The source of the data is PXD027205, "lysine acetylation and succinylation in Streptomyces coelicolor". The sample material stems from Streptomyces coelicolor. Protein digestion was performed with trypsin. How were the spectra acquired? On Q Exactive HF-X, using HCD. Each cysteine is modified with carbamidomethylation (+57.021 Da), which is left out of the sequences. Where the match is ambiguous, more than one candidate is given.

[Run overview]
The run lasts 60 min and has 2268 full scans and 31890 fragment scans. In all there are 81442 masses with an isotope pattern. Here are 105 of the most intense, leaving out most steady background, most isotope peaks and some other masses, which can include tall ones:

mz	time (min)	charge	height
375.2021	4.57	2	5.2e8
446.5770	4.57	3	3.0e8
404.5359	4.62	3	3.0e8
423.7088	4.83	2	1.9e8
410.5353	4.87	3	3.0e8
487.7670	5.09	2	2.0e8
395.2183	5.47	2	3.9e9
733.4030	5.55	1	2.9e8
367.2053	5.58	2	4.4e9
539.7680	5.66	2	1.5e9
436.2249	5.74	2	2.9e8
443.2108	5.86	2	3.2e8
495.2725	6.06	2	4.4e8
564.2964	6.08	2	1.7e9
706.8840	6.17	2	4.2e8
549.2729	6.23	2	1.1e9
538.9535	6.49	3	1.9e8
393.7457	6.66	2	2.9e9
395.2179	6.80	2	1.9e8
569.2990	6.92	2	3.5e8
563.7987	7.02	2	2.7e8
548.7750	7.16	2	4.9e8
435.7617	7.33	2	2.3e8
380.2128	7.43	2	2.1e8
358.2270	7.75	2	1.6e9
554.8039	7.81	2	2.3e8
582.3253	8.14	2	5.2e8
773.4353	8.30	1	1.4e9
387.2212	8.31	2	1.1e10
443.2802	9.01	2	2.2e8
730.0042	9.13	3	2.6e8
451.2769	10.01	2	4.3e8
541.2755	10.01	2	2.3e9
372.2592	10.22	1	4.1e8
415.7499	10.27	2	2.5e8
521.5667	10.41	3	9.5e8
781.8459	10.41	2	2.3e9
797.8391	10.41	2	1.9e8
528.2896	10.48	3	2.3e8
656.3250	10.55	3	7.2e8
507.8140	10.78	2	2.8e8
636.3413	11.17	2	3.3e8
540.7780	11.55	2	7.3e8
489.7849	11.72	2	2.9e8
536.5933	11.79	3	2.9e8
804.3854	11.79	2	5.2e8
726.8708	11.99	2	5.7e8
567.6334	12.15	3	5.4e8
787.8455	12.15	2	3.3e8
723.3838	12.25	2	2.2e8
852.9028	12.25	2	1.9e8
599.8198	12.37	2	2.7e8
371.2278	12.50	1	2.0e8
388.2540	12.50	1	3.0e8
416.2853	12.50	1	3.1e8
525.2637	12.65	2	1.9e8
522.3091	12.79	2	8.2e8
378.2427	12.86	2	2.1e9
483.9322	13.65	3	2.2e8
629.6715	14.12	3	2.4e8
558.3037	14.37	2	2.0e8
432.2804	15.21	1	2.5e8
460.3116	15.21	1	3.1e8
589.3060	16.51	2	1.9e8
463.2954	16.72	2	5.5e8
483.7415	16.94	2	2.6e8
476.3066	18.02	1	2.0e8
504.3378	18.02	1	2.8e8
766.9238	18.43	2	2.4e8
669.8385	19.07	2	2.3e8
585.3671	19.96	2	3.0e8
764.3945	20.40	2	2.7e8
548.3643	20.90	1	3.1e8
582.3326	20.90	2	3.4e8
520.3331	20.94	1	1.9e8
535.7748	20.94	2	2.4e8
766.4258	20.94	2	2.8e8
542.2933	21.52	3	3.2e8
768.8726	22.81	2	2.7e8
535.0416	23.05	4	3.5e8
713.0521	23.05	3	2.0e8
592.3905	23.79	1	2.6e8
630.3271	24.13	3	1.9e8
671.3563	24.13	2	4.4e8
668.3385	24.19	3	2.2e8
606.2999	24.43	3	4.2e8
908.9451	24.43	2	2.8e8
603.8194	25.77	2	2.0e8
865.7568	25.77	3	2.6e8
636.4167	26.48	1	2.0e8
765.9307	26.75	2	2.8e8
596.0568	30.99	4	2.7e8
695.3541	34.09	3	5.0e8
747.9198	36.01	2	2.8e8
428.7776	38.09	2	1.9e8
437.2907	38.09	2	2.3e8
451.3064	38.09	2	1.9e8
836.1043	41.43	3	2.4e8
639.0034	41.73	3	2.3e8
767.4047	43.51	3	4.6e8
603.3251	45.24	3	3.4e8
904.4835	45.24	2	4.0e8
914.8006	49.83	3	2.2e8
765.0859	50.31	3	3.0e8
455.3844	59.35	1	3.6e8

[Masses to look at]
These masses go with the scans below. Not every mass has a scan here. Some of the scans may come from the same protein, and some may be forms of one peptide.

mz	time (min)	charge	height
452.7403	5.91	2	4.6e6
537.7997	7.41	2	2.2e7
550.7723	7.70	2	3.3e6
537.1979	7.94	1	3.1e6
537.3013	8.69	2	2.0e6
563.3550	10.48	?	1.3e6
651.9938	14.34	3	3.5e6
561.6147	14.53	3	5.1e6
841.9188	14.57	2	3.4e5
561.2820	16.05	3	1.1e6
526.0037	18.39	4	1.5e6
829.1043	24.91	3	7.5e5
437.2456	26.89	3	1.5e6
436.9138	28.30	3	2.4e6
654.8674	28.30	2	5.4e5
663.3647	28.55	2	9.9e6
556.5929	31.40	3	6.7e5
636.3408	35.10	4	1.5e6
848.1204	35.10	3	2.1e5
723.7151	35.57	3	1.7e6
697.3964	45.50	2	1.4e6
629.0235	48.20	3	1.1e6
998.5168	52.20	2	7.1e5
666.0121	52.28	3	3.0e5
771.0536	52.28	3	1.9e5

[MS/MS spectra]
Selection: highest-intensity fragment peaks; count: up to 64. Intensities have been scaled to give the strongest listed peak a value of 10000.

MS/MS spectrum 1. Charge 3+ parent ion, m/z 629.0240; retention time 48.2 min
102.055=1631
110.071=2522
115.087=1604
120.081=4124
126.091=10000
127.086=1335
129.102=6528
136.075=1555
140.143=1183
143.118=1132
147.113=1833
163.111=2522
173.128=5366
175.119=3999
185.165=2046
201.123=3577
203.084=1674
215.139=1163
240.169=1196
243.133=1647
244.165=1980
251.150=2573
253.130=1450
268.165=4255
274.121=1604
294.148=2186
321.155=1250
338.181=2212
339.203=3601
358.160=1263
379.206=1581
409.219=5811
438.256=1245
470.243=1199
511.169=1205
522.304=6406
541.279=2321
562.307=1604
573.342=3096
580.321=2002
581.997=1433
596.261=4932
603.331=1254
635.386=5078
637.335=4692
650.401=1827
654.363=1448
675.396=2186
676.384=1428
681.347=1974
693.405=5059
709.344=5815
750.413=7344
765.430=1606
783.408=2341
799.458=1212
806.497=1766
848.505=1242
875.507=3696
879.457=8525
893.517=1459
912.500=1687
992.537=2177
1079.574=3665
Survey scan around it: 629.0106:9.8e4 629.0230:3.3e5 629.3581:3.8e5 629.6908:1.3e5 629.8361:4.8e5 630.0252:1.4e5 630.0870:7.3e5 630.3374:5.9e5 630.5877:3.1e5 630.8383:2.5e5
Marked peaks: 175.119 [y(1) +R]; 338.181 [y(2) +Y]; 409.219 [y(3) +A]; 522.304 [y(4) +I]; 635.386 [y(5) +L]; 750.413 [y(6) +D]; 879.457 [y(7) +E]; 992.537 [y(8) +I]; 1079.574 [y(9) +S]; 580.321 [b(5)]; 693.405 [b(6) +I]; 806.497 [b(7) +I]; 893.517 [b(8) +S]; 321.155 [y(2)-NH3]; 562.307 [b(5)-H2O]; 675.396 [b(6)-H2O]; 676.384 [b(6)-NH3]; 875.507 [b(8)-H2O]; 438.256 [b(8)-H2O++]; 765.430 [b(14)-H2O++]; 173.128 [internal IS-CO]; 201.123 [internal IS]; 215.139 [internal LT]; 243.133 [internal IE]; 358.160 [internal IED]; 102.055 [imm. E]; 110.071 [imm. H]; 136.075 [imm. Y]
Candidate: K(carb)HGLTIISIEDLIAYR
How sure: 85%
Source protein: Riboflavin biosynthesis protein RibBA (ribBA, Q9EWJ8)

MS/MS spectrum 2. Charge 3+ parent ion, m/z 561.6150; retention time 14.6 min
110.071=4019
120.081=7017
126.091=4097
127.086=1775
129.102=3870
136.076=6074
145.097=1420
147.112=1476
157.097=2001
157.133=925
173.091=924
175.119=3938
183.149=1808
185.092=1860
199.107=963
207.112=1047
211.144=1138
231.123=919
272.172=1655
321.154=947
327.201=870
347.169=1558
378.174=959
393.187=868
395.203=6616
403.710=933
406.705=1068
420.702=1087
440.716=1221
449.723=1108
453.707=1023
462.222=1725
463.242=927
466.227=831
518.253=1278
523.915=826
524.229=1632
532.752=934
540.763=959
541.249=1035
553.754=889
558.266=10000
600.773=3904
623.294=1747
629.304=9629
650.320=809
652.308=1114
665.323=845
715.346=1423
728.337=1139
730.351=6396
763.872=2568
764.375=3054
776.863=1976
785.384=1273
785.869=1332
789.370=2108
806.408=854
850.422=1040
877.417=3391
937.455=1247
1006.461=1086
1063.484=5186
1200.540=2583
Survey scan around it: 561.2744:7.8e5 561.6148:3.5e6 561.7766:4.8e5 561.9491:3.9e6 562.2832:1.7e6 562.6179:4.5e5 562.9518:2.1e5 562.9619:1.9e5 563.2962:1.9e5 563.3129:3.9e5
Marked peaks: 175.119 [y(1) +R]; 395.203 [y(3) +GY]; 558.266 [y(4) +Y]; 629.304 [y(5) +A]; 730.351 [y(6) +T]; 877.417 [y(7) +F]; 1006.461 [y(8) +E]; 1063.484 [y(9) +G]; 1200.540 [y(10) +H]; 600.773 [y(10)++]; 715.346 [y(12)++ +TK]; 763.872 [y(13)++ +P]; 157.097 [b(1) +(carb)-L]; 806.408 [b(7)]; 403.710 [b(7)++]; 321.154 [y(2)-NH3]; 378.174 [y(3)-NH3]; 129.102 [a(1)]; 327.201 [a(3)]; 145.097 [internal TA-CO]; 173.091 [internal TA]; 199.107 [internal PT]; 110.071 [imm. H]; 120.081 [imm. F]; 136.076 [imm. Y]; 764.375 [y(13)++ 13C]
Candidate: (carb)-LPTKHGEFTAYGYR
How sure: 85%
Other contenders: LPTK(carb)HGEFTAYGYR, 5%
Localization is not certain.
Source protein: Riboflavin biosynthesis protein RibBA (ribBA, Q9EWJ8)

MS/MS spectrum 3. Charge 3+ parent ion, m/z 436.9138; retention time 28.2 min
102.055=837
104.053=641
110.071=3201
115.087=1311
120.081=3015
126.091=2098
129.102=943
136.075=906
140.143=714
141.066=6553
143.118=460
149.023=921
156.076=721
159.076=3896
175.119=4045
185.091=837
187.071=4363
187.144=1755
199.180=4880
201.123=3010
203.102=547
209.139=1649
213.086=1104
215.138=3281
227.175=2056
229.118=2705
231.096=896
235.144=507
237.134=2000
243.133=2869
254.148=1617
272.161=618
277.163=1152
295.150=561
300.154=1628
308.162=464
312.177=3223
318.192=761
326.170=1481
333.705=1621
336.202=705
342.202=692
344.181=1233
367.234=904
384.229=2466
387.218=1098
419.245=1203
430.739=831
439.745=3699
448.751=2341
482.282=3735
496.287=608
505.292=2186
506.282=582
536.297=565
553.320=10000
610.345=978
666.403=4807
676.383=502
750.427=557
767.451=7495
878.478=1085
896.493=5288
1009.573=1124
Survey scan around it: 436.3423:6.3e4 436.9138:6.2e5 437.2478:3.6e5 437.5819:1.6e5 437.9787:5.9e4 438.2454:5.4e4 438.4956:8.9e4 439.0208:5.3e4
Marked peaks: 175.119 [y(1) +R]; 312.177 [y(2) +H]; 482.282 [y(3) +K(ac)]; 553.320 [y(4) +A]; 277.163 [y(4)++]; 666.403 [y(5) +L]; 333.705 [y(5)++]; 767.451 [y(6) +T]; 384.229 [y(6)++]; 896.493 [y(7) +E]; 448.751 [y(7)++]; 1009.573 [y(8) +L]; 505.292 [y(8)++]; 187.071 [b(2) +AD]; 300.154 [b(3) +L]; 295.150 [y(2)-NH3]; 536.297 [y(4)-NH3]; 750.427 [y(6)-NH3]; 878.478 [y(7)-H2O]; 439.745 [y(7)-H2O++]; 496.287 [y(8)-H2O++]; 610.345 [y(10)-H2O++]; 159.076 [a(2)]; 272.161 [a(3)]; 187.144 [internal TL-CO]; 199.180 [internal LL-CO]; 201.123 [internal DL-CO]; 203.102 [internal ET-CO]; 213.086 [internal ET-H2O]; 215.138 [internal TL]; 227.175 [internal LL]; 229.118 [internal DL]; 231.096 [internal ET]; 243.133 [internal LE]; 326.170 [internal LET-H2O]; 342.202 [internal DLL]; 344.181 [internal LET]; 102.055 [imm. E]; 110.071 [imm. H]; 126.091 [imm. K(ac)-NH3]; 143.118 [imm. K(ac)]
Candidate: ADLLETLAK(ac)HR
How sure: 99%
Source protein: DinB family protein (SCO4371, Q9K3X3)

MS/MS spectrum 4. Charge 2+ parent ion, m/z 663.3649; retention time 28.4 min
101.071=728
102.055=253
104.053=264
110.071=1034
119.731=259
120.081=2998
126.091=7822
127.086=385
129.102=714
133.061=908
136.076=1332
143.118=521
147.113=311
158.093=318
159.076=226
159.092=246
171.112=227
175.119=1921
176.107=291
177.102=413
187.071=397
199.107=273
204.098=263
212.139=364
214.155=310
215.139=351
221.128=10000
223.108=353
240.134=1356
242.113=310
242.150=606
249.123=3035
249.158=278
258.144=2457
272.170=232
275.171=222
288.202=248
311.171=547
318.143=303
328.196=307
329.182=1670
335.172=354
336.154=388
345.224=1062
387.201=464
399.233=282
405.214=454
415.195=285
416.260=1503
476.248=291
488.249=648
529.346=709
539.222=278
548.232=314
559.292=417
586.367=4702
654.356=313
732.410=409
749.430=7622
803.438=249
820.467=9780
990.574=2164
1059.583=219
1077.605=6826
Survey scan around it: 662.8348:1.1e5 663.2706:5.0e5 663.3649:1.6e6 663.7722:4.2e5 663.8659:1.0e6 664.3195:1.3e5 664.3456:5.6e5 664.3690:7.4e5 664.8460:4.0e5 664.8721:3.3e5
Marked peaks: 175.119 [y(1) +R]; 288.202 [y(2) +L]; 345.224 [y(3) +G]; 416.260 [y(4) +A]; 529.346 [y(5) +L]; 586.367 [y(6) +G]; 749.430 [y(7) +Y]; 820.467 [y(8) +A]; 990.574 [y(9) +K(ac)]; 1077.605 [y(10) +S]; 249.123 [b(2) +TF]; 336.154 [b(3) +S]; 158.093 [y(1)-NH3]; 328.196 [y(3)-NH3]; 399.233 [y(4)-NH3]; 732.410 [y(7)-NH3]; 803.438 [y(8)-NH3]; 318.143 [b(3)-H2O]; 488.249 [b(4)-H2O]; 559.292 [b(5)-H2O]; 221.128 [a(2)]; 654.356 [precursor-H2O++]; 171.112 [internal GL]; 214.155 [internal K(ac)A-CO]; 240.134 [internal SK(ac)-H2O]; 242.150 [internal K(ac)A]; 258.144 [internal SK(ac)]; 311.171 [internal SK(ac)A-H2O]; 329.182 [internal SK(ac)A]; 387.201 [internal FSK(ac)-H2O]; 405.214 [internal FSK(ac)]; 476.248 [internal FSK(ac)A]; 120.081 [imm. F]; 126.091 [imm. K(ac)-NH3]; 136.076 [imm. Y]; 143.118 [imm. K(ac)]
Candidate: TFSK(ac)AYGLAGLR
How sure: 99%
Source protein: Aromatic amino acid aminotransferase (pat, Q9ZBY8)

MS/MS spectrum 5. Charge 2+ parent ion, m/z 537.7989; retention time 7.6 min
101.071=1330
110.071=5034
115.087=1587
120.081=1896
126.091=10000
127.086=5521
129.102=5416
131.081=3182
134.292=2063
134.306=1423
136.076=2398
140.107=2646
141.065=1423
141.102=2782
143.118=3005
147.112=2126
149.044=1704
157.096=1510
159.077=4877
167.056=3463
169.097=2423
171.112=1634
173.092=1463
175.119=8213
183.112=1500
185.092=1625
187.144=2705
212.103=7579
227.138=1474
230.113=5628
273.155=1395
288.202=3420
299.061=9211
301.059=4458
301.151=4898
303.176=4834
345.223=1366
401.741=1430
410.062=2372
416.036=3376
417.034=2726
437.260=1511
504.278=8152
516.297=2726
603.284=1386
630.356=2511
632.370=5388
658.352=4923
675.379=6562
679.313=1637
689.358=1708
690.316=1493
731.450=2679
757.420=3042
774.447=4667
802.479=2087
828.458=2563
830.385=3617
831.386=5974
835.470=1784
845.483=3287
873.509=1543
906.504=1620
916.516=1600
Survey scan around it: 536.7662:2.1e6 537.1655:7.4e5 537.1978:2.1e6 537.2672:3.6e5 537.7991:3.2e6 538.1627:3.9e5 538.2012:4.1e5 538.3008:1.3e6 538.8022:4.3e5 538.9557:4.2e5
Marked peaks: 175.119 [y(1) +R]; 288.202 [y(2) +L]; 504.278 [y(4) +SE]; 675.379 [y(5) +K(carb)]; 774.447 [y(6) +V]; 845.483 [y(7) +A]; 916.516 [y(8) +A]; 159.077 [b(2) +AS]; 230.113 [b(3) +A]; 301.151 [b(4) +A]; 658.352 [b(7) +VK(carb)S]; 757.420 [y(6)-NH3]; 828.458 [y(7)-NH3]; 141.065 [b(2)-H2O]; 212.103 [b(3)-H2O]; 131.081 [a(2)]; 273.155 [a(4)]; 630.356 [a(7)]
Candidate: ASAAVK(carb)SELR
How sure: 90%
Source protein: ABC transporter (cydCD, Q9ZBY5)

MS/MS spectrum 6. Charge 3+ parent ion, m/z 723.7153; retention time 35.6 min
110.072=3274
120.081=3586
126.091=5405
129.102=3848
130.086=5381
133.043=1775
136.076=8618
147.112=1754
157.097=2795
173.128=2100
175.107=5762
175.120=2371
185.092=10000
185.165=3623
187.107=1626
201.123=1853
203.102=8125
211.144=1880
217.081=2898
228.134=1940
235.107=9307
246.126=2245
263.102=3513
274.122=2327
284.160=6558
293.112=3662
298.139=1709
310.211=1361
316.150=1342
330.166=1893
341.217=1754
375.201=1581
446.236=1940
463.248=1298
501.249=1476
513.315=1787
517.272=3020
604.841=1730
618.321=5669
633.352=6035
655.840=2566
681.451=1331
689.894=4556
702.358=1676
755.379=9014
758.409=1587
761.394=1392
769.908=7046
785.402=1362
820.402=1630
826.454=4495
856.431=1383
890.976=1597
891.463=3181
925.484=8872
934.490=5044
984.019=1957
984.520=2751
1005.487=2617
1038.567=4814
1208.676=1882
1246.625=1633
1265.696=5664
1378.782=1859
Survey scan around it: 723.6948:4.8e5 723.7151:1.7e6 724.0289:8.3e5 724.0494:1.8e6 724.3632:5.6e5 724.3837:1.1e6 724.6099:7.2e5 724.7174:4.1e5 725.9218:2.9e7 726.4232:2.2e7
Marked peaks: 175.120 [y(1) +R]; 375.201 [y(3) +AE]; 446.236 [y(4) +A]; 517.272 [y(5) +A]; 618.321 [y(6) +T]; 755.379 [y(7) +H]; 925.484 [y(8) +K(ac)]; 463.248 [y(8)++]; 1038.567 [y(9) +I]; 1208.676 [y(11) +GL]; 604.841 [y(11)++]; 1265.696 [y(12) +G]; 633.352 [y(12)++]; 1378.782 [y(13) +L]; 689.894 [y(13)++]; 769.908 [y(14)++ +C]; 826.454 [y(15)++ +L]; 890.976 [y(16)++ +E]; 934.490 [y(17)++ +S]; 984.019 [y(18)++ +V]; 203.102 [b(2) +TT]; 761.394 [y(14)-NH3++]; 185.092 [b(2)-H2O]; 284.160 [b(3)-H2O]; 175.107 [a(2)]; 173.128 [internal TV-CO]; 187.107 [internal VS]; 201.123 [internal TV]; 217.081 [internal SE]; 228.134 [internal LGG]; 246.126 [internal LC-CO]; 274.122 [internal LC]; 298.139 [internal VSE-H2O]; 316.150 [internal VSE]; 330.166 [internal SEL]; 341.217 [internal LGGL]; 110.072 [imm. H]; 126.091 [imm. K(ac)-NH3]; 133.043 [imm. C(cam)]; 984.520 [y(18)++ 13C]
Candidate: TTVSELCLGGLIK(ac)HTAAAER
How sure: 99%
Source protein: DinB family protein (SCO4371, Q9K3X3)

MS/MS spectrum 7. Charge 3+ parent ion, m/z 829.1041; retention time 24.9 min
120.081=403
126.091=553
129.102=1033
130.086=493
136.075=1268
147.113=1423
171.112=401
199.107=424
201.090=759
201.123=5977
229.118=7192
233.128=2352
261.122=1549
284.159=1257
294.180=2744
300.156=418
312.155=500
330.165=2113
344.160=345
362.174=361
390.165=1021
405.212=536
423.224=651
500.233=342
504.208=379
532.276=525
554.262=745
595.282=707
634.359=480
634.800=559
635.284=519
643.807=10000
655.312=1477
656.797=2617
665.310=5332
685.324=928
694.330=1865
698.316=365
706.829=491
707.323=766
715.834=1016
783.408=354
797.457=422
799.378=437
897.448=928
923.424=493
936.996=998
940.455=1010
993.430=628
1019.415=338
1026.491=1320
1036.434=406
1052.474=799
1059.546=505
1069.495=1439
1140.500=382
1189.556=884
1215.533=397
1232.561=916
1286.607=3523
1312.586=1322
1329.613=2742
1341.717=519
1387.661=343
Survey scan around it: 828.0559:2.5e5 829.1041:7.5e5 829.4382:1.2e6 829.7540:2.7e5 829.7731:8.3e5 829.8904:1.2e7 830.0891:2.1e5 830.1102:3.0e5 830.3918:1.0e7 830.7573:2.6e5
Marked peaks: 147.113 [y(1) +K]; 634.359 [y(6)]; 1059.546 [y(11)]; 1341.717 [y(14) +PGK]; 936.996 [y(18)++]; 500.233 [b(5)]; 129.102 [y(1)-H2O]; 130.086 [y(1)-NH3]; 126.091 [imm. K(ac)-NH3]; 136.075 [imm. Y]
Candidate: AELEGIPTYK(ac)PGKPAAADGPVAYK
How sure: 65%
Other contenders: AELEGIPTYKPGK(ac)PAAADGPVAYK, 5%
Localization is not certain.
Source protein: Aromatic amino acid aminotransferase (pat, Q9ZBY8), if the peptide is right

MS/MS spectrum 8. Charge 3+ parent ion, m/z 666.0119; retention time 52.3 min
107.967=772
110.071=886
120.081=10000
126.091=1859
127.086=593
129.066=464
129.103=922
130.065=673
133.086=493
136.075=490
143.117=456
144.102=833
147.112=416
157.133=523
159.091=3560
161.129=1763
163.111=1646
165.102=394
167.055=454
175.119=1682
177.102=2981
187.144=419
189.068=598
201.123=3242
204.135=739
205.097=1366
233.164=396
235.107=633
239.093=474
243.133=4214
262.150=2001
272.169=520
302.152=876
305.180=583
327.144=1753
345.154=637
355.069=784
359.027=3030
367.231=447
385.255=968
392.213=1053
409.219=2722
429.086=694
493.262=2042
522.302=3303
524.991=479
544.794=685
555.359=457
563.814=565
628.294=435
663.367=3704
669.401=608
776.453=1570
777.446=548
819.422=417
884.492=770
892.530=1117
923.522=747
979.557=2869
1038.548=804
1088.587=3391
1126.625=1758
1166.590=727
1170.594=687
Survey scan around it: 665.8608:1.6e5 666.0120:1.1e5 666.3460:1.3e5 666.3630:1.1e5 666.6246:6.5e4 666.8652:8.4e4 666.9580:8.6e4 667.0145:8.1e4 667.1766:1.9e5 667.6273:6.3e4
Marked peaks: 147.112 [y(1) +K]; 204.135 [y(2) +G]; 305.180 [y(3) +T]; 392.213 [y(4) +S]; 493.262 [y(5) +T]; 663.367 [y(6) +K(ac)]; 776.453 [y(7) +I]; 923.522 [y(8) +F]; 1038.548 [y(9) +D]; 1166.590 [y(11) +GA]; 345.154 [b(3) +ASW]; 129.103 [y(1)-H2O]; 327.144 [b(3)-H2O]; 628.294 [b(6)-H2O]; 302.152 [internal LGM]; 120.081 [imm. F]; 126.091 [imm. K(ac)-NH3]; 143.117 [imm. K(ac)]; 159.091 [imm. W]
Candidate: ASWLGMLAGADFIK(ac)TSTGK
How sure: 99%
Source protein: Deoxyribose-phosphate aldolase (SCO4914, Q9AD83)

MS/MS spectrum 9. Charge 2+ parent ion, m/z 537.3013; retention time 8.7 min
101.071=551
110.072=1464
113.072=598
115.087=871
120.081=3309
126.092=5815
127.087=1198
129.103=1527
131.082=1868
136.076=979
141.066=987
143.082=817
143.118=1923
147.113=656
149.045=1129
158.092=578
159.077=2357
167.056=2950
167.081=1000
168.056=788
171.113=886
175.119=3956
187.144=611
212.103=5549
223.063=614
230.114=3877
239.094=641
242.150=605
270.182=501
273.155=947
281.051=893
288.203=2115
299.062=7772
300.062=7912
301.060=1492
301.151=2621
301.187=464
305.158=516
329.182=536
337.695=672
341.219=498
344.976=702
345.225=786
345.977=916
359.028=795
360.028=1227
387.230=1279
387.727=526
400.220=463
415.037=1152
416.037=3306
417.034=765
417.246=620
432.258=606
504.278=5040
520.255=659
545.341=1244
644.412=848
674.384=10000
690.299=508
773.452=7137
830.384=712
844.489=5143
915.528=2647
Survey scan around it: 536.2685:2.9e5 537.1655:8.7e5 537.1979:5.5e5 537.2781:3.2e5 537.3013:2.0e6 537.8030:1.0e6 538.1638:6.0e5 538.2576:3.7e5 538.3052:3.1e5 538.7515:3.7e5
Against scan 5, the neutral mass is about 1.00 Da lighter. The peaks in common include scan 5's b(2), b(3), b(4), y(1), y(2) and y(4). Moved by the same mass: that scan's y(5) to 674.384, y(6) to 773.452, y(7) to 844.489, y(8) to 915.528.
Marked peaks: 175.119 [y(1) +R]; 288.203 [y(2) +L]; 417.246 [y(3) +E]; 504.278 [y(4) +S]; 674.384 [y(5) +K(ac)]; 337.695 [y(5)++]; 773.452 [y(6) +V]; 387.230 [y(6)++]; 844.489 [y(7) +A]; 915.528 [y(8) +A]; 159.077 [b(2) +AS]; 230.114 [b(3) +A]; 301.151 [b(4) +A]; 400.220 [b(5) +V]; 329.182 [b(7)++ +K(ac)S]; 158.092 [y(1)-NH3]; 141.066 [b(2)-H2O]; 212.103 [b(3)-H2O]; 131.082 [a(2)]; 273.155 [a(4)]; 115.087 [internal AA-CO]; 143.082 [internal AA]; 171.113 [internal AV]; 242.150 [internal AAV]; 270.182 [internal VK(ac)]; 341.219 [internal AVK(ac)]; 126.092 [imm. K(ac)-NH3]; 143.118 [imm. K(ac)]
Candidate: ASAAVK(ac)SELR
How sure: 99%
Source protein: ABC transporter (cydCD, Q9ZBY5)

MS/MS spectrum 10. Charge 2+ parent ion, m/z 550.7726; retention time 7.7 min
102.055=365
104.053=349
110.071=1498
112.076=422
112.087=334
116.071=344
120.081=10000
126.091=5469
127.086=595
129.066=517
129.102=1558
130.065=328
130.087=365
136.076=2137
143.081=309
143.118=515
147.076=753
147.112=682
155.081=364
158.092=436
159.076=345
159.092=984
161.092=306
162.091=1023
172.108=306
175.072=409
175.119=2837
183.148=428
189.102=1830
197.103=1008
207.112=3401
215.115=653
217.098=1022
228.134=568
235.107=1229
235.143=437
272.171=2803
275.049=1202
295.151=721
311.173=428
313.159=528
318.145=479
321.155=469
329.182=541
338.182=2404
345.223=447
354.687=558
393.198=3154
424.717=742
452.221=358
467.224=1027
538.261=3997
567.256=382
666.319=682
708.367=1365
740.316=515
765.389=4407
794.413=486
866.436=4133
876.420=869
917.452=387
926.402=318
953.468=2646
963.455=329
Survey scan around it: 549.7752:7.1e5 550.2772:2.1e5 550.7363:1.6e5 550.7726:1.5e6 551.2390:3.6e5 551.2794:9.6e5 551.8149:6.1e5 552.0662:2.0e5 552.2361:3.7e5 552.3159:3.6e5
Marked peaks: 175.119 [y(1) +R]; 338.182 [y(2) +Y]; 467.224 [y(3) +E]; 538.261 [y(4) +A]; 708.367 [y(5) +K(ac)]; 354.687 [y(5)++]; 765.389 [y(6) +G]; 866.436 [y(7) +T]; 953.468 [y(8) +S]; 235.107 [b(2) +FS]; 158.092 [y(1)-NH3]; 321.155 [y(2)-NH3]; 424.717 [y(7)-H2O++]; 217.098 [b(2)-H2O]; 318.145 [b(3)-H2O]; 207.112 [a(2)]; 159.076 [internal TG]; 228.134 [internal GK(ac)]; 311.173 [internal TGK(ac)-H2O]; 329.182 [internal TGK(ac)]; 102.055 [imm. E]; 112.087 [imm. R-NH3]; 120.081 [imm. F]; 126.091 [imm. K(ac)-NH3]; 136.076 [imm. Y]; 143.118 [imm. K(ac)]
Candidate: FSTGK(ac)AEYR
How sure: 99%
Source protein: Regulatory protein (SCO3664, Q9KYQ6)

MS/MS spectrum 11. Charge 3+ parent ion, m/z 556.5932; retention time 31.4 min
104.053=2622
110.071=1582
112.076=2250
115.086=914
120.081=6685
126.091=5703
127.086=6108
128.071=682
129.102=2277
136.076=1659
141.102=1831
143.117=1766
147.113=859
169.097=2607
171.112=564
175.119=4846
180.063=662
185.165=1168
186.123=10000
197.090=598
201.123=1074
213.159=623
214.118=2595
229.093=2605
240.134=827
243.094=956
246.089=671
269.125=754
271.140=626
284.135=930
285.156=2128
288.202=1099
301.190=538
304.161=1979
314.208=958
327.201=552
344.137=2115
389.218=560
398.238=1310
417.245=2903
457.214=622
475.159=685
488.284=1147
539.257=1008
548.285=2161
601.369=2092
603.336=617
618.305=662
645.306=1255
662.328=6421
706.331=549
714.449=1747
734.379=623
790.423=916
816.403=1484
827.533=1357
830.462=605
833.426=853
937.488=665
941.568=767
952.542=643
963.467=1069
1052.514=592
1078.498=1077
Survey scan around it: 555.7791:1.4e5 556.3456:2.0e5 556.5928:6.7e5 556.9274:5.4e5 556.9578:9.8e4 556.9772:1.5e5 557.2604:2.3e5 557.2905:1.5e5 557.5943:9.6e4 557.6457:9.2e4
Marked peaks: no assignments
Candidate: no peptide assigned

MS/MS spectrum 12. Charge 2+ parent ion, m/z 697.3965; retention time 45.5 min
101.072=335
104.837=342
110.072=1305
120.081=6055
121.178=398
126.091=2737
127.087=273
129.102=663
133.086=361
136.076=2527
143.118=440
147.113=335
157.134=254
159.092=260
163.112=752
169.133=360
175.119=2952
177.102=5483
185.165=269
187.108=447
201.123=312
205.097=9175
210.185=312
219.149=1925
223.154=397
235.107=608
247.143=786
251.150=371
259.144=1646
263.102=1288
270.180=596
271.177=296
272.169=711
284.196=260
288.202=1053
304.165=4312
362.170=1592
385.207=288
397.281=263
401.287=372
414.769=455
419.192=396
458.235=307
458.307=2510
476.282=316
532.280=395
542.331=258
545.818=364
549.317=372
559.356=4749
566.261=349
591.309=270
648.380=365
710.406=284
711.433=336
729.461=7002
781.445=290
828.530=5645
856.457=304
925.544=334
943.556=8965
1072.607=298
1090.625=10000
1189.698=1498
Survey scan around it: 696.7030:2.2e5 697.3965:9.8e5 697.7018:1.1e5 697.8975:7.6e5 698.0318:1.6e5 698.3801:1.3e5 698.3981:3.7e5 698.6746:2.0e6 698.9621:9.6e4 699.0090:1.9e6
Marked peaks: 175.119 [y(1) +R]; 288.202 [y(2) +L]; 401.287 [y(3) +L]; 458.307 [y(4) +G]; 559.356 [y(5) +T]; 729.461 [y(6) +K(ac)]; 828.530 [y(7) +V]; 414.769 [y(7)++]; 943.556 [y(8) +D]; 1090.625 [y(9) +F]; 545.818 [y(9)++]; 1189.698 [y(10) +V]; 205.097 [b(2) +GF]; 304.165 [b(3) +V]; 566.261 [b(5) +FD]; 271.177 [y(2)-NH3]; 542.331 [y(5)-NH3]; 925.544 [y(8)-H2O]; 1072.607 [y(9)-H2O]; 177.102 [a(2)]; 219.149 [internal FV-CO]; 235.107 [internal FD-CO]; 247.143 [internal FV]; 263.102 [internal FD]; 270.180 [internal VK(ac)]; 284.196 [internal GLL]; 362.170 [internal VFD]; 385.207 [internal DVK(ac)]; 532.280 [internal FDVK(ac)]; 120.081 [imm. F]; 126.091 [imm. K(ac)-NH3]; 143.118 [imm. K(ac)]
Candidate: GFVFDVK(ac)TGLLR
How sure: 99%
Source protein: carbonic anhydrase (SCO2093, Q9S2W3)

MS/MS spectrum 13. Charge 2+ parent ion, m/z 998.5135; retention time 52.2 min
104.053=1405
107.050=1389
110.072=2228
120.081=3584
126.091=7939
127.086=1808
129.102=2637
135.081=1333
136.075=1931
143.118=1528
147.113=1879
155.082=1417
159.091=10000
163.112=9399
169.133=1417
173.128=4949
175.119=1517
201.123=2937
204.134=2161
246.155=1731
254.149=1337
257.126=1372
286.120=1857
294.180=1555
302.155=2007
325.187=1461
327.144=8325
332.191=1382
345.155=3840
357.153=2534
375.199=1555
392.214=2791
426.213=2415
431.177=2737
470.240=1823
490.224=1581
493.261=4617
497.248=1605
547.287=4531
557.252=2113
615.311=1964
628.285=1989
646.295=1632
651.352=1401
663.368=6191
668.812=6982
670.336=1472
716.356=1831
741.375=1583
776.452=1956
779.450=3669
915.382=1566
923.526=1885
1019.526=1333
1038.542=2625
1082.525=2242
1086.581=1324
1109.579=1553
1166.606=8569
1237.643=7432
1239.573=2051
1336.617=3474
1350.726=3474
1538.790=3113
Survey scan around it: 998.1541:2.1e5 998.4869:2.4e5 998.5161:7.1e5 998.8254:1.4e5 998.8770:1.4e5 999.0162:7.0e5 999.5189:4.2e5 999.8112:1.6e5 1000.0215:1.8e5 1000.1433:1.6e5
Same neutral mass as scan 8, at another charge and at about the same time. Recurring here: scan 8's y(2), y(4), y(5), y(6), y(7), y(8), y(9) and y(11).
Marked peaks: 147.113 [y(1) +K]; 204.134 [y(2) +G]; 392.214 [y(4) +ST]; 493.261 [y(5) +T]; 663.368 [y(6) +K(ac)]; 776.452 [y(7) +I]; 923.526 [y(8) +F]; 1038.542 [y(9) +D]; 1109.579 [y(10) +A]; 1166.606 [y(11) +G]; 1237.643 [y(12) +A]; 1350.726 [y(13) +L]; 1538.790 [y(15) +GM]; 345.155 [b(3) +ASW]; 646.295 [b(6) +LGM]; 129.102 [y(1)-H2O]; 327.144 [b(3)-H2O]; 497.248 [b(5)-H2O]; 628.285 [b(6)-H2O]; 302.155 [internal LGM]; 104.053 [imm. M]; 120.081 [imm. F]; 126.091 [imm. K(ac)-NH3]; 143.118 [imm. K(ac)]; 159.091 [imm. W]
Candidate: ASWLGMLAGADFIK(ac)TSTGK
How sure: 99%
Source protein: Deoxyribose-phosphate aldolase (SCO4914, Q9AD83)

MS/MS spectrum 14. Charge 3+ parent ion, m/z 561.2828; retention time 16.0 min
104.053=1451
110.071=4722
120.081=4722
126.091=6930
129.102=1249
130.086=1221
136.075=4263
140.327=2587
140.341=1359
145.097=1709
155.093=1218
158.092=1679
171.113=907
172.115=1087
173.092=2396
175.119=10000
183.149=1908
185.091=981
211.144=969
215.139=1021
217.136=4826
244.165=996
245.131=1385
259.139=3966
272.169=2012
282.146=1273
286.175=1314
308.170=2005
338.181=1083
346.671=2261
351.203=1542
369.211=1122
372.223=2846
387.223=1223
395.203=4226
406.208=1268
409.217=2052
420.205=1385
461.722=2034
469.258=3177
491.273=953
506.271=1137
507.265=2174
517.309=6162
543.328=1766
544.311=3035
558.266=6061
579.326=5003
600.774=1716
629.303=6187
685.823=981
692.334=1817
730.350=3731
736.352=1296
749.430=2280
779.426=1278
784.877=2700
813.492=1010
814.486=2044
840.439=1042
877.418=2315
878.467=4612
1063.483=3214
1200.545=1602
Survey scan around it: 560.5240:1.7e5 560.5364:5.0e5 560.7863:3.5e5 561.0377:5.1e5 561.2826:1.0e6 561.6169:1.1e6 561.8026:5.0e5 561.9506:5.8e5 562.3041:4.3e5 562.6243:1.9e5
Against scan 2, this peptide measures about 1.00 Da lighter. Recurring here: that scan's y(3), y(4), y(5), y(6), y(7), y(9), y(10) and y(10)++.
Marked peaks: 175.119 [y(1) +R]; 338.181 [y(2) +Y]; 395.203 [y(3) +G]; 558.266 [y(4) +Y]; 629.303 [y(5) +A]; 730.350 [y(6) +T]; 877.418 [y(7) +F]; 1063.483 [y(9) +GE]; 1200.545 [y(10) +H]; 600.774 [y(10)++]; 685.823 [y(11)++ +K(ac)]; 736.352 [y(12)++ +T]; 784.877 [y(13)++ +P]; 211.144 [b(2) +LP]; 158.092 [y(1)-NH3]; 183.149 [a(2)]; 351.203 [internal PTK(ac)-H2O]; 369.211 [internal PTK(ac)]; 409.217 [internal TK(ac)H]; 506.271 [internal PTK(ac)H]; 692.334 [internal PTK(ac)HGE]; 110.071 [imm. H]; 120.081 [imm. F]; 126.091 [imm. K(ac)-NH3]; 136.075 [imm. Y]
Candidate: LPTK(ac)HGEFTAYGYR
How sure: 99%
Source protein: Riboflavin biosynthesis protein RibBA (ribBA, Q9EWJ8)

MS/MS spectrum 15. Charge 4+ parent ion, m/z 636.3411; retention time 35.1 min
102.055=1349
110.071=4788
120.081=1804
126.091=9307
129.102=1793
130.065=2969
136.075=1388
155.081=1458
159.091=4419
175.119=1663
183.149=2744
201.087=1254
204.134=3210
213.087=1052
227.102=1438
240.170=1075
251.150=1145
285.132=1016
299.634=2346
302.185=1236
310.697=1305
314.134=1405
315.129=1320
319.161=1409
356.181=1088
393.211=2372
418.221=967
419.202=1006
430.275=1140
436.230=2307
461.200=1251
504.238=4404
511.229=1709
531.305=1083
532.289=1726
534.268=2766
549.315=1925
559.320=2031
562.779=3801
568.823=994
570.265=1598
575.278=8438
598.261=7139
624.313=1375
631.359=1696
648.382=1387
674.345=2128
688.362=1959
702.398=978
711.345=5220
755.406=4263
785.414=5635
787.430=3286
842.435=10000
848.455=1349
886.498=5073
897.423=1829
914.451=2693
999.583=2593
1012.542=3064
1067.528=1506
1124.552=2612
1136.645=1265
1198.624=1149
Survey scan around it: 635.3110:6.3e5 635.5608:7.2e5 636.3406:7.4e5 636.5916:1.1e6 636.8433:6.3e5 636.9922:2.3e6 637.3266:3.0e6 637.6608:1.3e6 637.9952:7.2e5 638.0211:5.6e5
Marked peaks: 175.119 [y(1) +R]; 430.275 [y(4) +AAL]; 559.320 [y(5) +E]; 674.345 [y(6) +D]; 787.430 [y(7) +L]; 886.498 [y(8) +V]; 999.583 [y(9) +I]; 1136.645 [y(10) +H]; 568.823 [y(10)++]; 755.406 [y(13)++ +PEF]; 436.230 [b(3) +QK(ac)H]; 549.315 [b(4) +L]; 648.382 [b(5) +V]; 848.455 [b(7) +AE]; 418.221 [b(3)-H2O]; 419.202 [b(3)-NH3]; 531.305 [b(4)-H2O]; 532.289 [b(4)-NH3]; 631.359 [b(5)-NH3]; 702.398 [b(6)-NH3]; 315.129 [internal AEN]; 511.229 [internal PEFH]; 624.313 [internal PEFHI]; 102.055 [imm. E]; 110.071 [imm. H]; 120.081 [imm. F]; 126.091 [imm. K(ac)-NH3]
Candidate: QK(ac)HLVAENAPEFHIVLDEAALR
How sure: 99%
Source protein: HTH cro/C1-type domain-containing protein (SCO3421, Q9X8K0)

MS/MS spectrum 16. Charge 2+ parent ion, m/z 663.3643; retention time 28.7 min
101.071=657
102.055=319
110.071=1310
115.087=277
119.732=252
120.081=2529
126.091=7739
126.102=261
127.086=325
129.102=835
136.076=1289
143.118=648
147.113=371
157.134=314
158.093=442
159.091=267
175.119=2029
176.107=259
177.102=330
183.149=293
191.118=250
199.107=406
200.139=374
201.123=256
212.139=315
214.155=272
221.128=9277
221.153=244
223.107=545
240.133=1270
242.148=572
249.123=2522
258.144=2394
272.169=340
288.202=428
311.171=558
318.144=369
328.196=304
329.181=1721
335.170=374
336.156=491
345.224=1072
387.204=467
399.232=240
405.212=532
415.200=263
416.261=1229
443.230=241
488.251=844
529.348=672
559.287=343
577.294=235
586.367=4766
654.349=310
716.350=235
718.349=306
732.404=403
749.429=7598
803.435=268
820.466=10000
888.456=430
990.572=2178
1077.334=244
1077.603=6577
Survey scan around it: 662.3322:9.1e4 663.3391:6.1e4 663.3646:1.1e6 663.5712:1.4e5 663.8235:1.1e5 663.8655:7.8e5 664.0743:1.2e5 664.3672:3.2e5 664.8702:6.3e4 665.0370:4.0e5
The same precursor as scan 4 and at about the same time. The peaks in common include scan 4's y(3), y(4), y(5), y(6), y(7), y(8), y(9) and y(10).
Marked peaks: 175.119 [y(1) +R]; 288.202 [y(2) +L]; 345.224 [y(3) +G]; 416.261 [y(4) +A]; 529.348 [y(5) +L]; 586.367 [y(6) +G]; 749.429 [y(7) +Y]; 820.466 [y(8) +A]; 990.572 [y(9) +K(ac)]; 1077.603 [y(10) +S]; 249.123 [b(2) +TF]; 336.156 [b(3) +S]; 577.294 [b(5) +K(ac)A]; 158.093 [y(1)-NH3]; 328.196 [y(3)-NH3]; 399.232 [y(4)-NH3]; 732.404 [y(7)-NH3]; 803.435 [y(8)-NH3]; 318.144 [b(3)-H2O]; 488.251 [b(4)-H2O]; 559.287 [b(5)-H2O]; 221.128 [a(2)]; 214.155 [internal K(ac)A-CO]; 240.133 [internal SK(ac)-H2O]; 242.148 [internal K(ac)A]; 258.144 [internal SK(ac)]; 311.171 [internal SK(ac)A-H2O]; 329.181 [internal SK(ac)A]; 387.204 [internal FSK(ac)-H2O]; 405.212 [internal FSK(ac)]; 120.081 [imm. F]; 126.091 [imm. K(ac)-NH3]; 136.076 [imm. Y]; 143.118 [imm. K(ac)]
Candidate: TFSK(ac)AYGLAGLR
How sure: 99%
Source protein: Aromatic amino acid aminotransferase (pat, Q9ZBY8)

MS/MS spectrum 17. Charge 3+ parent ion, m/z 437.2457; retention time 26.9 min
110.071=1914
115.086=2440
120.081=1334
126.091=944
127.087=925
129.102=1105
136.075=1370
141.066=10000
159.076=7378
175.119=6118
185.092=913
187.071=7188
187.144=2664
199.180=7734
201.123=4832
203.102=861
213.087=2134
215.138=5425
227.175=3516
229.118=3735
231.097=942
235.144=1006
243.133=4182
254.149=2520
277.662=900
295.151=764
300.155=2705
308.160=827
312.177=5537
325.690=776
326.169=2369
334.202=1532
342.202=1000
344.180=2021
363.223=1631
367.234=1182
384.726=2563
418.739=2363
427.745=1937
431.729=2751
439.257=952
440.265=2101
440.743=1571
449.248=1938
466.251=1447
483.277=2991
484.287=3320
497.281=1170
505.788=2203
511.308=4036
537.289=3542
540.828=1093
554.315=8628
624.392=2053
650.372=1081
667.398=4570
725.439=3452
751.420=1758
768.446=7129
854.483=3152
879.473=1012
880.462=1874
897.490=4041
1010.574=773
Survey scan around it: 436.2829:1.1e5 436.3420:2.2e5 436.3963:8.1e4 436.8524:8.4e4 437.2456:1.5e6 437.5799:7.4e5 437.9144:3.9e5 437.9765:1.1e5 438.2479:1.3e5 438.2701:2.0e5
Compared with scan 3, this peptide measures about 1.00 Da heavier. The peaks in common include scan 3's b(2), b(3), y(1) and y(2). Shifted by that mass, divided by the ion's charge: scan 3's y(3) to 483.277, y(4) to 554.315, y(4)++ to 277.662, y(5) to 667.398, y(5)++ to 334.202.
Marked peaks: 175.119 [y(1) +R]; 312.177 [y(2) +H]; 483.277 [y(3) +K(carb)]; 554.315 [y(4) +A]; 277.662 [y(4)++]; 667.398 [y(5) +L]; 334.202 [y(5)++]; 768.446 [y(6) +T]; 384.726 [y(6)++]; 897.490 [y(7) +E]; 449.248 [y(7)++]; 1010.574 [y(8) +L]; 505.788 [y(8)++]; 187.071 [b(2) +AD]; 300.155 [b(3) +L]; 295.151 [y(2)-NH3]; 466.251 [y(3)-NH3]; 537.289 [y(4)-NH3]; 650.372 [y(5)-NH3]; 325.690 [y(5)-NH3++]; 751.420 [y(6)-NH3]; 879.473 [y(7)-H2O]; 880.462 [y(7)-NH3]; 497.281 [y(8)-NH3++]; 159.076 [a(2)]; 187.144 [internal TL-CO]; 199.180 [internal LL-CO]; 201.123 [internal DL-CO]; 203.102 [internal ET-CO]; 213.087 [internal ET-H2O]; 215.138 [internal TL]; 227.175 [internal LL]; 229.118 [internal DL]; 231.097 [internal ET]; 243.133 [internal LE]; 326.169 [internal LET-H2O]; 342.202 [internal DLL]; 344.180 [internal LET]; 110.071 [imm. H]
Candidate: ADLLETLAK(carb)HR
How sure: 90%
Source protein: DinB family protein (SCO4371, Q9K3X3)

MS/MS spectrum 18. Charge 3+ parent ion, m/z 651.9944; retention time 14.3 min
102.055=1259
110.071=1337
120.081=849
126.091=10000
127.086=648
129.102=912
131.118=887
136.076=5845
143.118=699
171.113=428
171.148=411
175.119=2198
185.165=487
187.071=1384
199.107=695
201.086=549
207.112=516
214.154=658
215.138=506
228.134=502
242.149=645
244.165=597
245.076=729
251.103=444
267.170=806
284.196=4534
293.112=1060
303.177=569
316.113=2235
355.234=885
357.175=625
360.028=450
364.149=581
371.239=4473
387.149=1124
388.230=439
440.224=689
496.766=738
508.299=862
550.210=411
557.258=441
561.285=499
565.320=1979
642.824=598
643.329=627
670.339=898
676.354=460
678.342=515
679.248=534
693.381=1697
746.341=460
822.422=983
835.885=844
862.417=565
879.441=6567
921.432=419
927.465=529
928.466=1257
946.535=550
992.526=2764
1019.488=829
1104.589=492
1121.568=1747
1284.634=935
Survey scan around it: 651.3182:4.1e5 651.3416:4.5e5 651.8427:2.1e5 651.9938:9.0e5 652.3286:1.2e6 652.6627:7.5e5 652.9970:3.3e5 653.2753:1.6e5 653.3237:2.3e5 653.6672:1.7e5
Marked peaks: 175.119 [y(1) +R]; 371.239 [y(3) +PV]; 508.299 [y(4) +H]; 565.320 [y(5) +G]; 693.381 [y(6) +Q]; 822.422 [y(7) +E]; 879.441 [y(8) +G]; 440.224 [y(8)++]; 992.526 [y(9) +I]; 496.766 [y(9)++]; 1121.568 [y(10) +E]; 561.285 [y(10)++]; 1284.634 [y(11) +Y]; 642.824 [y(11)++]; 678.342 [y(12)++ +A]; 835.885 [y(15)++ +ADE]; 284.196 [b(2) +LK(ac)]; 355.234 [b(3) +A]; 670.339 [b(6) +DEA]; 676.354 [y(6)-NH3]; 862.417 [y(8)-NH3]; 267.170 [b(2)-NH3]; 171.113 [internal IG]; 187.071 [internal AD]; 201.086 [internal EA]; 214.154 [internal K(ac)A-CO]; 242.149 [internal K(ac)A]; 245.076 [internal DE]; 293.112 [internal YE]; 316.113 [internal ADE]; 357.175 [internal K(ac)AD]; 364.149 [internal EAY]; 387.149 [internal ADEA]; 102.055 [imm. E]; 110.071 [imm. H]; 126.091 [imm. K(ac)-NH3]; 136.076 [imm. Y]; 143.118 [imm. K(ac)]; 643.329 [y(11)++ 13C]
Candidate: LK(ac)ADEAYEIGEQGHPVR
How sure: 99%
Source protein: Pyruvate carboxylase (pyc, Q9RK64)

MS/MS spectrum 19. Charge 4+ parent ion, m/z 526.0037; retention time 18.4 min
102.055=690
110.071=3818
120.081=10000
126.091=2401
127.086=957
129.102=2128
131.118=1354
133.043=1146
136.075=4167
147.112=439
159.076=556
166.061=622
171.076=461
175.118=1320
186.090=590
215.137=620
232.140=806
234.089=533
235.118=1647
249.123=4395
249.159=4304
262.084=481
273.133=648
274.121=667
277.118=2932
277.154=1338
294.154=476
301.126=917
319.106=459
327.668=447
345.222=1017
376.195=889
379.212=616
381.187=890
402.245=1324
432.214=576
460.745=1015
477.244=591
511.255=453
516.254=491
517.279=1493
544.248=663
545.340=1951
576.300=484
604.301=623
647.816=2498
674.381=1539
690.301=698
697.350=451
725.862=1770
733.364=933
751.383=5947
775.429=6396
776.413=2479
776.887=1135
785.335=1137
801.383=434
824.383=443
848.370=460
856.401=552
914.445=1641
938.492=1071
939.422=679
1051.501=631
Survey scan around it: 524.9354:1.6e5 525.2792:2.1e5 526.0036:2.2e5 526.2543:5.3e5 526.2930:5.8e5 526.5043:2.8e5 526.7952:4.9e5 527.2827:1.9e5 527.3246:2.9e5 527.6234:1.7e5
Marked peaks: 175.118 [y(1) +R]; 232.140 [y(2) +G]; 402.245 [y(3) +K(ac)]; 327.668 [y(5)++ +HD]; 751.383 [y(6) +P]; 376.195 [y(6)++]; 914.445 [y(7) +Y]; 1051.501 [y(8) +H]; 604.301 [y(10)++ +GV]; 647.816 [y(11)++ +S]; 432.214 [y(11)+++]; 697.350 [y(12)++ +V]; 725.862 [y(13)++ +G]; 856.401 [y(15)++ +CT]; 277.118 [b(2) +FE]; 249.123 [a(2)]; 159.076 [internal TG]; 234.089 [internal CT-CO]; 235.118 [internal PH]; 262.084 [internal CT]; 273.133 [internal HY-CO]; 274.121 [internal LC]; 294.154 [internal GVH]; 301.126 [internal HY]; 319.106 [internal CTG]; 381.187 [internal SGVH]; 102.055 [imm. E]; 110.071 [imm. H]; 120.081 [imm. F]; 126.091 [imm. K(ac)-NH3]; 133.043 [imm. C(cam)]; 136.075 [imm. Y]
Candidate: FELCTGVSGVHYPHDK(ac)GR
How sure: 99%
Source protein: NADH-quinone oxidoreductase subunit C (nuoC, Q9XAQ6)

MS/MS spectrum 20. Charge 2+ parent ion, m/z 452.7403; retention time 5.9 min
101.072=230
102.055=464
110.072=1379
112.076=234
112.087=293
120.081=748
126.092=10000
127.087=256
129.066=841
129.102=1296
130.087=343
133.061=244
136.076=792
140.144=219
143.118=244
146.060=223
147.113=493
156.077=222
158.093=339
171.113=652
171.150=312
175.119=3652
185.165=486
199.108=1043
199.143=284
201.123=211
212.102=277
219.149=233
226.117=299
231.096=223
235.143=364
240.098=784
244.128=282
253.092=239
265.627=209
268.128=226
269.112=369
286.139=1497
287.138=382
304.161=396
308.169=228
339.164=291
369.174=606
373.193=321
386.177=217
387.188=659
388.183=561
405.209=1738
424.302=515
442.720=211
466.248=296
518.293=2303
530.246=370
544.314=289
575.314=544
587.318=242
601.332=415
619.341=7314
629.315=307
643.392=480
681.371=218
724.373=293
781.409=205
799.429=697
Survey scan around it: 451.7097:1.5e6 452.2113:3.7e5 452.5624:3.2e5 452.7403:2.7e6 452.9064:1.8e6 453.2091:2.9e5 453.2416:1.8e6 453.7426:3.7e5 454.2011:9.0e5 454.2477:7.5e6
Marked peaks: 175.119 [y(1) +R]; 304.161 [y(2) +E]; 405.209 [y(3) +T]; 518.293 [y(4) +L]; 619.341 [y(5) +T]; 286.139 [b(2) +DK(ac)]; 387.188 [b(3) +T]; 158.093 [y(1)-NH3]; 287.138 [y(2)-NH3]; 388.183 [y(3)-NH3]; 601.332 [y(5)-H2O]; 268.128 [b(2)-H2O]; 269.112 [b(2)-NH3]; 369.174 [b(3)-H2O]; 231.096 [internal TE]; 102.055 [imm. E]; 112.087 [imm. R-NH3]; 126.092 [imm. K(ac)-NH3]; 143.118 [imm. K(ac)]
Candidate: DK(ac)TLTER
How sure: 95%
Source protein: Regulatory protein (SCO3664, Q9KYQ6)

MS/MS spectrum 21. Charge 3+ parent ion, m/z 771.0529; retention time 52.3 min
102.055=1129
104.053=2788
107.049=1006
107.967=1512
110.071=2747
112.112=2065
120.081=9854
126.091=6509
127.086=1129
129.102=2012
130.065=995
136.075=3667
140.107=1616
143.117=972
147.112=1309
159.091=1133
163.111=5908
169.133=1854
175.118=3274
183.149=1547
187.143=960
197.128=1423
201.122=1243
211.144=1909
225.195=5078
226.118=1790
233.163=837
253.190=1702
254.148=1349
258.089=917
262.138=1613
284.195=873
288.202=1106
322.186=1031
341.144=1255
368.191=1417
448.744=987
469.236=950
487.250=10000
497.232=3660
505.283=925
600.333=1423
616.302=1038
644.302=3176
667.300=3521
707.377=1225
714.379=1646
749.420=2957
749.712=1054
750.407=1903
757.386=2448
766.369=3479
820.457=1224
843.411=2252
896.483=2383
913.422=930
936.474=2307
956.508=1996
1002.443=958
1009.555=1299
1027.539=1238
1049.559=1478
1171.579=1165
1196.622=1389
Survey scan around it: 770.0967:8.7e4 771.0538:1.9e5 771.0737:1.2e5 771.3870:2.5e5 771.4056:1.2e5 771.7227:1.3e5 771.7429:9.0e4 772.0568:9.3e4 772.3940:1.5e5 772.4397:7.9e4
Marked peaks: 175.118 [y(1) +R]; 322.186 [y(2) +F]; 226.118 [y(3)++ +E]; 667.300 [y(5) +SE]; 766.369 [y(6) +V]; 936.474 [y(7) +K(ac)]; 1049.559 [y(8) +L]; 1196.622 [y(9) +F]; 201.122 [b(2) +VT]; 1002.443 [b(10)]; 102.055 [imm. E]; 120.081 [imm. F]; 126.091 [imm. K(ac)-NH3]; 143.117 [imm. K(ac)]
Candidate: VTVGESEANDIFLK(ac)VSEEFR
How sure: 99%
Source protein: Aromatic amino acid aminotransferase (pat, Q9ZBY8)

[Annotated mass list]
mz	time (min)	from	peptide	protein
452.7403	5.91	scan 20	DK(ac)TLTER	Regulatory protein (Q9KYQ6)
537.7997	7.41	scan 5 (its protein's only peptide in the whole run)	ASAAVK(carb)SELR	cydCD (rests on one peptide)
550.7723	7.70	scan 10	FSTGK(ac)AEYR	Regulatory protein (Q9KYQ6)
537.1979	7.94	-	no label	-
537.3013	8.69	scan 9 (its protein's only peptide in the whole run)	ASAAVK(ac)SELR	cydCD (rests on one peptide)
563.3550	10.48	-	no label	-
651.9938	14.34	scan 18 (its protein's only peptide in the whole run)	LK(ac)ADEAYEIGEQGHPVR	pyc (rests on one peptide)
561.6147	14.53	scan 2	(carb)-LPTKHGEFTAYGYR (site uncertain)	ribBA
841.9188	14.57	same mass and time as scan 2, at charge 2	(carb)-LPTKHGEFTAYGYR (site uncertain)	ribBA
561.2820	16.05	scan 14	LPTK(ac)HGEFTAYGYR	ribBA
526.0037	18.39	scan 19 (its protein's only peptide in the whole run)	FELCTGVSGVHYPHDK(ac)GR	nuoC (rests on one peptide)
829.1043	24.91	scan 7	AELEGIPTYK(ac)PGKPAAADGPVAYK (uncertain)	pat, if the peptide is right
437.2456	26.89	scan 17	ADLLETLAK(carb)HR	DinB family protein (Q9K3X3)
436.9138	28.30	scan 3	ADLLETLAK(ac)HR	DinB family protein (Q9K3X3)
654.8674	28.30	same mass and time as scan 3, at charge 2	ADLLETLAK(ac)HR	DinB family protein (Q9K3X3)
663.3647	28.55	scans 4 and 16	TFSK(ac)AYGLAGLR	pat
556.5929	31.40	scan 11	no label	-
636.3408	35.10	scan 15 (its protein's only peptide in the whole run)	QK(ac)HLVAENAPEFHIVLDEAALR	HTH cro/C1-type domain-containing protein (Q9X8K0) (rests on one peptide)
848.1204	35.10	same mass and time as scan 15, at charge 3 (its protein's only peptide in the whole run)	QK(ac)HLVAENAPEFHIVLDEAALR	HTH cro/C1-type domain-containing protein (Q9X8K0) (rests on one peptide)
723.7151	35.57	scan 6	TTVSELCLGGLIK(ac)HTAAAER	DinB family protein (Q9K3X3)
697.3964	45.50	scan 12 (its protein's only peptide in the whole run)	GFVFDVK(ac)TGLLR	carbonic anhydrase (Q9S2W3) (rests on one peptide)
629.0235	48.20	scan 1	K(carb)HGLTIISIEDLIAYR	ribBA
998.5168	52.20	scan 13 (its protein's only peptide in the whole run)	ASWLGMLAGADFIK(ac)TSTGK	Deoxyribose-phosphate aldolase (Q9AD83) (rests on one peptide)
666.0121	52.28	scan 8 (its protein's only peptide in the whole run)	ASWLGMLAGADFIK(ac)TSTGK	Deoxyribose-phosphate aldolase (Q9AD83) (rests on one peptide)
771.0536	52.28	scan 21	VTVGESEANDIFLK(ac)VSEEFR	pat

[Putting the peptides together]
- Scans 1, 2 and 14: 2 peptides of Riboflavin biosynthesis protein RibBA (ribBA, Q9EWJ8). These scans cover residues 201-216 and 231-244 of its 429 residues.
- Scans 3, 6 and 17: 2 peptides of DinB family protein (SCO4371, Q9K3X3). These scans cover residues 24-34 and 53-72 of its 187 residues.
- Scans 4, 16 and 21: 2 peptides of Aromatic amino acid aminotransferase (pat, Q9ZBY8). These scans cover residues 220-231 and 337-356 of its 359 residues. Scan 7 may belong here too.
- Scans 10 and 20: 2 peptides of Regulatory protein (SCO3664, Q9KYQ6). These scans cover residues 157-163 and 188-196 of its 336 residues.